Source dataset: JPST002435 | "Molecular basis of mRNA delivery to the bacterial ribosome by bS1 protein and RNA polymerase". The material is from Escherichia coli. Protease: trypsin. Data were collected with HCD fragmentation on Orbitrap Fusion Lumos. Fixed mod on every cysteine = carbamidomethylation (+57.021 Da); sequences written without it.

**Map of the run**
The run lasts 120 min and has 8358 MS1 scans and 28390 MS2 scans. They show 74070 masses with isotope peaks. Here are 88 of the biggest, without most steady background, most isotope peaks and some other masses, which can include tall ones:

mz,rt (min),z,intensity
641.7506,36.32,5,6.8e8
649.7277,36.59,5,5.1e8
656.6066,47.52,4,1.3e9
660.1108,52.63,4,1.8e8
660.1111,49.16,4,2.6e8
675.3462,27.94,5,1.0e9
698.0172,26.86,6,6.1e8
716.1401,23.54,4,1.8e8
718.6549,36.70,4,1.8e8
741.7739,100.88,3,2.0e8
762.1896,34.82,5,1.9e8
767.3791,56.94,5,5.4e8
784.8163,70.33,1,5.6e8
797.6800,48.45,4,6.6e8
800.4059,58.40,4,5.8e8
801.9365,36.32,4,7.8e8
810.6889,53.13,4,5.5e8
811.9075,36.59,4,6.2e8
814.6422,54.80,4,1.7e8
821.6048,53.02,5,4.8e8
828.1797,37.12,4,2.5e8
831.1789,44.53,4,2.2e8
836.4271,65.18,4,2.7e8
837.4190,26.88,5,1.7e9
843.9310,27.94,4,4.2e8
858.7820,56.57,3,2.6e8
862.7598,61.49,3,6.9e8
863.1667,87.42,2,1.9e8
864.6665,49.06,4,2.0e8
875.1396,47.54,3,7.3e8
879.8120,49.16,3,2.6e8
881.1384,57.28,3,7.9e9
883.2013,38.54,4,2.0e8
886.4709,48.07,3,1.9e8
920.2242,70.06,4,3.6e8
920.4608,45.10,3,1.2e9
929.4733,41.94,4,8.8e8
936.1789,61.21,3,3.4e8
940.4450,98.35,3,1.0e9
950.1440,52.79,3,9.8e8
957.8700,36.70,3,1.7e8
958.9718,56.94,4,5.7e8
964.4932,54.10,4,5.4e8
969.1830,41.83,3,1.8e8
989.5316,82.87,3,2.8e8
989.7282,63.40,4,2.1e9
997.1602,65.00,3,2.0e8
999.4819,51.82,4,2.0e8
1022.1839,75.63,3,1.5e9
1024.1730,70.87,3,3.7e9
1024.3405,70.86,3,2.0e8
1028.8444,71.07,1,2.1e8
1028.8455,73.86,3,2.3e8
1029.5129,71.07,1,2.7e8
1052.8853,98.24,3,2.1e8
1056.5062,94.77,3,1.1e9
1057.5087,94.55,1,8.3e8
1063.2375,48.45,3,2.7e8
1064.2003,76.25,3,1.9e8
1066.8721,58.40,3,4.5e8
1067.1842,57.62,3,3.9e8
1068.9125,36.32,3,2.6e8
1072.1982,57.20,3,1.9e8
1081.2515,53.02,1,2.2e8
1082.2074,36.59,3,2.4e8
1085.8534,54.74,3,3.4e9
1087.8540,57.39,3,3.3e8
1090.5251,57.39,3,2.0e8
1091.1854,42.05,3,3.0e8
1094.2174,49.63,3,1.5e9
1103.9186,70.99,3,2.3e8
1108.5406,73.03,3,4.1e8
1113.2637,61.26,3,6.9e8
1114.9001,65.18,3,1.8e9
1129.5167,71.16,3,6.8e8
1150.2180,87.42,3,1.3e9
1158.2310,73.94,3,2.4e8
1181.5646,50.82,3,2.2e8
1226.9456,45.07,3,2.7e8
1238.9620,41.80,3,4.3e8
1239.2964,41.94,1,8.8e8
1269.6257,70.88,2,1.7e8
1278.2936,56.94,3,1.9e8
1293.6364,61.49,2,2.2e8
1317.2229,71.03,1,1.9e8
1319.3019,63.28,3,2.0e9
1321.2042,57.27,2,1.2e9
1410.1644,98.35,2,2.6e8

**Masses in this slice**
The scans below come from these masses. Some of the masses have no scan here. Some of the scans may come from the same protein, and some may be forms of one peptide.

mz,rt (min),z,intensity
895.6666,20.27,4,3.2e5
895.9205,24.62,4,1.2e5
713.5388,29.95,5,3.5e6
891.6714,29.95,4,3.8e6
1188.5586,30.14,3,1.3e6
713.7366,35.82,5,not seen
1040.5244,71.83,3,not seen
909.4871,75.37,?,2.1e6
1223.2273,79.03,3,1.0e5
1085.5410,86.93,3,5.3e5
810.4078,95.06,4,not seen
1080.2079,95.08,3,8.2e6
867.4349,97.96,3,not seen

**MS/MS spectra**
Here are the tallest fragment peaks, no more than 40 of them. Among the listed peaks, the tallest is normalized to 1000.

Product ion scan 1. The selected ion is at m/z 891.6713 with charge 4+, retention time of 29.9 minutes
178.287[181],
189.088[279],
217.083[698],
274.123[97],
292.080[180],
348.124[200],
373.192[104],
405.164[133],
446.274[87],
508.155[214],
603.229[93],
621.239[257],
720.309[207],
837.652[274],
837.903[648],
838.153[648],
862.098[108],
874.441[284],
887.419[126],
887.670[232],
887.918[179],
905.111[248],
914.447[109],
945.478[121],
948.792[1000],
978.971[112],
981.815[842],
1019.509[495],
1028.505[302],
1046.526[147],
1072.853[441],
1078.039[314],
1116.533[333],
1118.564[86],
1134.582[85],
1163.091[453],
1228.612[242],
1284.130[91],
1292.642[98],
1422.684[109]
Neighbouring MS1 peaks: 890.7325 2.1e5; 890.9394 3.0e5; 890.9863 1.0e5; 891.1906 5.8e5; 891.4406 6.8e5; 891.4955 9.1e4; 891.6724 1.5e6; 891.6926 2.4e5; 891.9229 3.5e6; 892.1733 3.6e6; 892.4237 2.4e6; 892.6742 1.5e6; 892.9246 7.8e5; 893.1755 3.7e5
Interpretation: SEMCLVMEQMGLVVEAHHHEVATAGQNEVATR
Chance of being right: 0.99
Other contenders: nothing close
Protein: Glutamine synthetase (glnA, P0A9C7)
Peak annotations:
mz,ion
446.274,y4+
874.441,y8+
945.478,y9+
1046.526,y10+
914.447,y17++
978.971,y18++
1028.505,y19++
1078.039,y20++
1134.582,y21++
1163.091,y22++
1228.612,y23++
1292.642,y24++
862.098,y24+++
905.111,y25+++
1422.684,y26++
948.792,y26+++
981.815,y27+++
1019.509,y28+++
1072.853,y29+++
1116.533,y30+++
837.652,y30++++
217.083,b2+
348.124,b3+
508.155,b4+
621.239,b5+
720.309,b6+
1284.130,y24-NH3++
603.229,b5-H2O+
189.088,a2+
887.419,precursor-NH3++++
274.123,internal-CL
292.080,internal-MC
373.192,internal-CLV
405.164,internal-MCL
837.903,y30++++ isotope
838.153,y30++++ 2nd isotope
887.670,precursor-NH3++++ isotope
887.918,precursor-NH3++++ 2nd isotope

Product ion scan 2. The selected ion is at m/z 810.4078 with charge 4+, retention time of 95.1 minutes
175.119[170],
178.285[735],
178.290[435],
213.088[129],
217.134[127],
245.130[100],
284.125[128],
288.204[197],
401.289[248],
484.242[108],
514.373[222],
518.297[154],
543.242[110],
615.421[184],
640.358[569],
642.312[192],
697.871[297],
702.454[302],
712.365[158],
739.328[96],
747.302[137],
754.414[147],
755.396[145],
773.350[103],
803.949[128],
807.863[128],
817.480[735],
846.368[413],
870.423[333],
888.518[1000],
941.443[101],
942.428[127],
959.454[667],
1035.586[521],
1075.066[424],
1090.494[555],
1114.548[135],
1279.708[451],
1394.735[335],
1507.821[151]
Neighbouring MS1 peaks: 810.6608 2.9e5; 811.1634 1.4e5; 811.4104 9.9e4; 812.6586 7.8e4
Interpretation: GINESDMVLMPDASTAVIDPFFADSTLIIR
Chance of being right: 0.99
Other contenders: nothing close
Protein: Glutamine synthetase (glnA, P0A9C7)
Peak annotations:
mz,ion
175.119,y1+
288.204,y2+
401.289,y3+
514.373,y4+
615.421,y5+
702.454,y6+
817.480,y7+
888.518,y8+
1035.586,y9+
518.297,y9++
1279.708,y11+
640.358,y11++
1394.735,y12+
697.871,y12++
1507.821,y13+
754.414,y13++
803.949,y14++
1075.066,y20++
747.302,b7+
846.368,b8+
959.454,b9+
1090.494,b10+
941.443,b9-H2O+
942.428,b9-NH3+
213.088,internal-PD
217.134,internal-PF-CO
245.130,internal-PF
284.125,internal-PDA
543.242,internal-PDASTA

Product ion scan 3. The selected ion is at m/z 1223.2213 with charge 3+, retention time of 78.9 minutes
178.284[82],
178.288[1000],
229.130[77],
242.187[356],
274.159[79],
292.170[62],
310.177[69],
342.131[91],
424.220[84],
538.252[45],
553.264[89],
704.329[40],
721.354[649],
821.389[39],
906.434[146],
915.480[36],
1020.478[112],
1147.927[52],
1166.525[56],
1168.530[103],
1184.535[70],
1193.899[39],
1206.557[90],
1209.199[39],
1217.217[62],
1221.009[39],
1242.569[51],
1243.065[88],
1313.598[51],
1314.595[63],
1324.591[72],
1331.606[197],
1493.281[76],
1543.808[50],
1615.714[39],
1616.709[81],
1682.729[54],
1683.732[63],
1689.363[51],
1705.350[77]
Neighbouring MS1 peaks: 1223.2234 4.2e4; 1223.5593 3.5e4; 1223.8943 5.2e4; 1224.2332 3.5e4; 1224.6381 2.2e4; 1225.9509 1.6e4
Interpretation: unidentified

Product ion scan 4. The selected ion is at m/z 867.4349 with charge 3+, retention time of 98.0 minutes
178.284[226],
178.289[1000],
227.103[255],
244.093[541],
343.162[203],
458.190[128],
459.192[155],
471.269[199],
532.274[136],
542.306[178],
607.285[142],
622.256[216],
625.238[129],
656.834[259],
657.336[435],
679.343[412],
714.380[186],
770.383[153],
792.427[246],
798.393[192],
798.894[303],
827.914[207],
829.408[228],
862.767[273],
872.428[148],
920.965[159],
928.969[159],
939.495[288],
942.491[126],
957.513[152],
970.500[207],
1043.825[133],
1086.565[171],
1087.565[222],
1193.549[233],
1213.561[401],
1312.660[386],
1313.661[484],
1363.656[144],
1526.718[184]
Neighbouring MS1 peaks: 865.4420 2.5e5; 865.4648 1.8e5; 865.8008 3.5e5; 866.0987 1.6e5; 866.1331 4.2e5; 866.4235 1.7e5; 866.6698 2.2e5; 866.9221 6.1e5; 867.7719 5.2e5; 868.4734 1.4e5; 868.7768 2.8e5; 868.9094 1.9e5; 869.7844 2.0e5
Interpretation: no confident match

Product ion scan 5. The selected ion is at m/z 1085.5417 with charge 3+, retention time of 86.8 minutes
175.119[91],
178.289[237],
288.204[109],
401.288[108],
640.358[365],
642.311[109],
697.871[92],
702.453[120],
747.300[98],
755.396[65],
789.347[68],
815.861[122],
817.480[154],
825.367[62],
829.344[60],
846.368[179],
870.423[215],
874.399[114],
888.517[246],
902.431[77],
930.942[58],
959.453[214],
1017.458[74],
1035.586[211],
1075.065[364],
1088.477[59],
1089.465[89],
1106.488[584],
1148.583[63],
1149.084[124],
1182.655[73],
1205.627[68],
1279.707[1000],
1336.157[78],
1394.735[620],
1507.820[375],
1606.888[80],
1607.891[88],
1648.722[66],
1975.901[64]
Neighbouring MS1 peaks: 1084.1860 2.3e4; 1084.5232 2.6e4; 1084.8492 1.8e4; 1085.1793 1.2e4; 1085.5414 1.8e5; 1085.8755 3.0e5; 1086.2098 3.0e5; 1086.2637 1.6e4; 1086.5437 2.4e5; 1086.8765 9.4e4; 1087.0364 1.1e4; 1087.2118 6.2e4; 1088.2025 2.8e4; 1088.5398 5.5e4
Against scan 2, the neutral mass is about 16.00 Da heavier. The peaks in common include that scan's y8+, y9+, y11+, y11++, y12+, y12++, y13+ and y20++. Shifted by that mass: that scan's b10+ to 1106.488.
Interpretation: GINESDMVLM[Oxidation]PDASTAVIDPFFADSTLIIR
Chance of being right: 0.99
Other contenders: nothing close
Protein: Glutamine synthetase (glnA, P0A9C7)
Peak annotations:
mz,ion
175.119,y1+
288.204,y2+
401.288,y3+
702.453,y6+
817.480,y7+
888.517,y8+
1035.586,y9+
1182.655,y10+
1279.707,y11+
640.358,y11++
1394.735,y12+
697.871,y12++
1507.820,y13+
1606.888,y14+
1075.065,y20++
1148.583,y21++
747.300,b7+
846.368,b8+
959.453,b9+
1106.488,b10+
1648.722,b16+
1975.901,b19+
829.344,b8-NH3+
1088.477,b10-H2O+
1089.465,b10-NH3+
1149.084,y21++ isotope
1607.891,y14+ isotope

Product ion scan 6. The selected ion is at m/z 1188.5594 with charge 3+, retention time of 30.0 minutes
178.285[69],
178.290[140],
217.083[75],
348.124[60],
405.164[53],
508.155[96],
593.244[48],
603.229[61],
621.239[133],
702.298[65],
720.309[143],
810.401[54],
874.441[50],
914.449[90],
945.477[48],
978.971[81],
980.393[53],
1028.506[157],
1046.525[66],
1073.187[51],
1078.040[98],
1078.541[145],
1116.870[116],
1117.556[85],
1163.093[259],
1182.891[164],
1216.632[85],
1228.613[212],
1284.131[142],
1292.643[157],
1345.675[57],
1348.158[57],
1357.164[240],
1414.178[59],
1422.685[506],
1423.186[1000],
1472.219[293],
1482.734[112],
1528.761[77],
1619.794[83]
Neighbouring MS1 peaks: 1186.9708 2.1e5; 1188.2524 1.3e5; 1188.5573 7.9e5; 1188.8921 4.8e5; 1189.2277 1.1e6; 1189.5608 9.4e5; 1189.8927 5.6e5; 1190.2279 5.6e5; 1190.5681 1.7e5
Same neutral mass as scan 1, at another charge and at about the same time. Recurring here: scan 1's y17++, y18++, y19++, y20++, y22++, y23++, y24++ and y26++.
Interpretation: SEMCLVMEQMGLVVEAHHHEVATAGQNEVATR
Chance of being right: 0.99
Other contenders: nothing close
Protein: Glutamine synthetase (glnA, P0A9C7)
Peak annotations:
mz,ion
874.441,y8+
945.477,y9+
1046.525,y10+
1117.556,y11+
1216.632,y12+
1345.675,y13+
1482.734,y14+
1619.794,y15+
810.401,y15++
914.449,y17++
978.971,y18++
1028.506,y19++
1078.040,y20++
1163.093,y22++
1228.613,y23++
1292.643,y24++
1357.164,y25++
1422.685,y26++
1472.219,y27++
1528.761,y28++
217.083,b2+
348.124,b3+
508.155,b4+
621.239,b5+
720.309,b6+
980.393,b8+
1284.131,y24-NH3++
1348.158,y25-H2O++
1414.178,y26-NH3++
603.229,b5-H2O+
702.298,b6-H2O+
593.244,a5+
1182.891,precursor-NH3+++
405.164,internal-MCL
1078.541,y20++ isotope
1423.186,y26++ isotope

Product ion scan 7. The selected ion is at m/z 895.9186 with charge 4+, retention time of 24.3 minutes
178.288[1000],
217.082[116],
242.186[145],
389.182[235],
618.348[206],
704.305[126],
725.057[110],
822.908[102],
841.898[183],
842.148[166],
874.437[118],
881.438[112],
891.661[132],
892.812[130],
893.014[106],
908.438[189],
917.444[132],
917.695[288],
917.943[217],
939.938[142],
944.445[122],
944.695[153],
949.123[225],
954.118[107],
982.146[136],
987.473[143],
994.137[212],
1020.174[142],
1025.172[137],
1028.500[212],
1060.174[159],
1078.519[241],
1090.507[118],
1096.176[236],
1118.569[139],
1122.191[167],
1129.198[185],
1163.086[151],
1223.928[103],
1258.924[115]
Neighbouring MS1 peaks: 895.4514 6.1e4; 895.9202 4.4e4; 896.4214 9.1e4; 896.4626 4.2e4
Interpretation: SEMCLVM[Oxidation]EQMGLVVEAHHHEVATAGQNEVATR as its M+1 isotope
Chance of being right: 0.25
Other contenders: SEM[Oxidation]CLVMEQMGLVVEAHHHEVATAGQNEVATR as its M+1 isotope (confidence 0.20); SEMCLVMEQM[Oxidation]GLVVEAHHHEVATAGQNEVATR as its M+1 isotope (confidence 0.15); something else (confidence 0.40)
Protein: Glutamine synthetase (glnA, P0A9C7), if the peptide is right
Peak annotations for the leading candidate:
mz,ion
874.437,y8+
1028.500,y19++
1163.086,y22++
954.118,y26+++
217.082,b2+

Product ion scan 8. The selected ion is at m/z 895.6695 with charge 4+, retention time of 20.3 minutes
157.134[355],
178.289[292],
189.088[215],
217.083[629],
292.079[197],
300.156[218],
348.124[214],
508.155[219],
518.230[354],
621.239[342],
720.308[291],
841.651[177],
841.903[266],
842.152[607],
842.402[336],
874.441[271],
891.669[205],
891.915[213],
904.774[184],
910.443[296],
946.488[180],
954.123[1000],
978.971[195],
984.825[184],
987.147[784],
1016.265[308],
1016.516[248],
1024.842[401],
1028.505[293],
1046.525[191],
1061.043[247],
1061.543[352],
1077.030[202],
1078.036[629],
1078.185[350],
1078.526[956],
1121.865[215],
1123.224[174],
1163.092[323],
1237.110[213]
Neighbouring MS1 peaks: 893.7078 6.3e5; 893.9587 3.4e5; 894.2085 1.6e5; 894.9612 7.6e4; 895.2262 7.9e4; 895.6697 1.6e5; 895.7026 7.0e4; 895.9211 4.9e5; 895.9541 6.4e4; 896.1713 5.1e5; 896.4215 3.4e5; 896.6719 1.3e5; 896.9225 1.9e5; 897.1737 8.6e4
Relative to scan 6, this peptide measures about 15.99 Da heavier. Shared peaks include scan 6's b5+, b6+, y8+, y10+, y18++, y19++, y20++ and y22++.
Interpretation: SEMCLVMEQM[Oxidation]GLVVEAHHHEVATAGQNEVATR
Chance of being right: 0.55
Other contenders: SEMCLVM[Oxidation]EQMGLVVEAHHHEVATAGQNEVATR (confidence 0.35)
Protein: Glutamine synthetase (glnA, P0A9C7)
Peak annotations for the leading candidate:
mz,ion
874.441,y8+
1046.525,y10+
978.971,y18++
1028.505,y19++
1078.036,y20++
1163.092,y22++
910.443,y25+++
954.123,y26+++
987.147,y27+++
1024.842,y28+++
1078.185,y29+++
1121.865,y30+++
841.651,y30++++
217.083,b2+
348.124,b3+
508.155,b4+
621.239,b5+
720.308,b6+
189.088,a2+
292.079,internal-MC
300.156,internal-VEA
841.903,y30++++ isotope
842.152,y30++++ 2nd isotope
842.402,y30++++ 3rd isotope
1078.526,y29+++ isotope

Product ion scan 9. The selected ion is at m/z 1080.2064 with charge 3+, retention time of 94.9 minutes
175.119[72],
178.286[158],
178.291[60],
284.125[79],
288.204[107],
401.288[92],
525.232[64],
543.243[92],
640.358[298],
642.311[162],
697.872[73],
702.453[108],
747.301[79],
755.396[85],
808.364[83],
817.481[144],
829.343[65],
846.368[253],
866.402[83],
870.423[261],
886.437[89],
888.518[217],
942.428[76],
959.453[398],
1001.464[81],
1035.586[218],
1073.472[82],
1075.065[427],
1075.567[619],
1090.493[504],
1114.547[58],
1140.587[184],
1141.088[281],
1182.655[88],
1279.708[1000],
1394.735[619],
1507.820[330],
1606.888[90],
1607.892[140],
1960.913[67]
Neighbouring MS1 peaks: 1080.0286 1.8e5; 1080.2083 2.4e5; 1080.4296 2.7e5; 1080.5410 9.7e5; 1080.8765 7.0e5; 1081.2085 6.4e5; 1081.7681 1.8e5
Same neutral mass as scan 2, in a different charge state and at about the same time. Recurring here: scan 2's y8+, y9+, y11+, y11++, y12+, y12++, y13+ and y20++.
Interpretation: GINESDMVLMPDASTAVIDPFFADSTLIIR
Chance of being right: 0.99
Other contenders: nothing close
Protein: Glutamine synthetase (glnA, P0A9C7)
Peak annotations:
mz,ion
175.119,y1+
288.204,y2+
401.288,y3+
702.453,y6+
817.481,y7+
888.518,y8+
1035.586,y9+
1182.655,y10+
1279.708,y11+
640.358,y11++
1394.735,y12+
697.872,y12++
1507.820,y13+
1606.888,y14+
1075.065,y20++
1140.587,y21++
747.301,b7+
846.368,b8+
959.453,b9+
1090.493,b10+
829.343,b8-NH3+
942.428,b9-NH3+
1073.472,b10-NH3+
284.125,internal-PDA
543.243,internal-PDASTA
1075.567,y20++ isotope
1141.088,y21++ isotope
1607.892,y14+ isotope

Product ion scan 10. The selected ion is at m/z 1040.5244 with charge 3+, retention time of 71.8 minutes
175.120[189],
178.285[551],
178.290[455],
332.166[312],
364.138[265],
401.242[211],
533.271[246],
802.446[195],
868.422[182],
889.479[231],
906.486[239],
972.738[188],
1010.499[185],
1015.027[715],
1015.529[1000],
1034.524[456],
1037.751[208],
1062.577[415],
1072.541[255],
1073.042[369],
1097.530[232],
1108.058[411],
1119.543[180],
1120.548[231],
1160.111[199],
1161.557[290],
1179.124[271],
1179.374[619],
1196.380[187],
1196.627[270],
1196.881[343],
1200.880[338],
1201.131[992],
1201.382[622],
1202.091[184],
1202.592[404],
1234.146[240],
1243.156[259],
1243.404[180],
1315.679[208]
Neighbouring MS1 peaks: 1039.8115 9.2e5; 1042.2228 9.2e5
Interpretation: QGSAFYFGLFDPDEKEIIGVANFSNVVR
Chance of being right: 0.60
Other contenders: something else (confidence 0.40)
Protein: [Ribosomal protein uS5]-alanine N-acetyltransferase (rimJ, P0A949), if the peptide is right
Peak annotations:
mz,ion
175.120,y1+
906.486,y8+
1062.577,y10+
1160.111,y21++
1034.524,precursor-H2O+++

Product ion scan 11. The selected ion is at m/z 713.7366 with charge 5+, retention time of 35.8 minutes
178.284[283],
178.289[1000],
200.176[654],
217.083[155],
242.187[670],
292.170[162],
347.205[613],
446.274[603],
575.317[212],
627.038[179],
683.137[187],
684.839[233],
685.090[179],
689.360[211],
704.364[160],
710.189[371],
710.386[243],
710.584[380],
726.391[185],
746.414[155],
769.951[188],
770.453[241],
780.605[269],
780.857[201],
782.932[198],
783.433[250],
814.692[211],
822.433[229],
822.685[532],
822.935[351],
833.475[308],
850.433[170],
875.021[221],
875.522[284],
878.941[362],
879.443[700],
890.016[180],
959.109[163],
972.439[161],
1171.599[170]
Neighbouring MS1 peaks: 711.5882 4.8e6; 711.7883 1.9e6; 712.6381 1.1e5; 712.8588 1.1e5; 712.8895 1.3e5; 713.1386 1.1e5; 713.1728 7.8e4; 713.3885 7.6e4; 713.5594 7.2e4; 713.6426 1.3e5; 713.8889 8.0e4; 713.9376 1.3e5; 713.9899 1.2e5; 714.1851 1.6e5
Interpretation: SEMCLVMEQMGLVVEAHHHEVATAGQNEVATR as its M+1 isotope
Chance of being right: 0.40
Other contenders: SEMCLVMEQ[Deamidated]MGLVVEAHHHEVATAGQNEVATR (confidence 0.10); SEMCLVMEQMGLVVEAHHHEVATAGQ[Deamidated]NEVATR (confidence 0.10); something else (confidence 0.40)
Protein: Glutamine synthetase (glnA, P0A9C7), if the peptide is right
Peak annotations for the leading candidate:
mz,ion
347.205,y3+
446.274,y4+
575.317,y5+
689.360,y6+
217.083,b2+
959.109,b26+++

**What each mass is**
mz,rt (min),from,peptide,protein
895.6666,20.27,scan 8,SEMCLVMEQM[Oxidation]GLVVEAHHHEVATAGQNEVATR (site uncertain),glnA
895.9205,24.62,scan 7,SEMCLVM[Oxidation]EQMGLVVEAHHHEVATAGQNEVATR as its M+1 isotope (only a guess),"glnA, if the peptide is right"
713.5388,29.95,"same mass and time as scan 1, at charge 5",SEMCLVMEQMGLVVEAHHHEVATAGQNEVATR,glnA
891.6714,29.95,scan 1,SEMCLVMEQMGLVVEAHHHEVATAGQNEVATR,glnA
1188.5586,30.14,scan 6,SEMCLVMEQMGLVVEAHHHEVATAGQNEVATR,glnA
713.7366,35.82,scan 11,SEMCLVMEQMGLVVEAHHHEVATAGQNEVATR as its M+1 isotope (only a guess),"glnA, if the peptide is right"
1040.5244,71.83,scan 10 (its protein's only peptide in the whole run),QGSAFYFGLFDPDEKEIIGVANFSNVVR (uncertain),"rimJ, if the peptide is right (rests on one peptide)"
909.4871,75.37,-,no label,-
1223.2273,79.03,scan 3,no label,-
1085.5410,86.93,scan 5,GINESDMVLM[Oxidation]PDASTAVIDPFFADSTLIIR,glnA
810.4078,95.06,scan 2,GINESDMVLMPDASTAVIDPFFADSTLIIR,glnA
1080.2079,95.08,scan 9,GINESDMVLMPDASTAVIDPFFADSTLIIR,glnA
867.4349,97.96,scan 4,no label,-

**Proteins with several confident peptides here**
- Scans 1, 2, 5, 6, 8 and 9: 2 peptides of Glutamine synthetase (glnA, P0A9C7). These scans cover residues 60-89 and 194-225 of its 469 residues. Scans 7 and 11 may belong here too.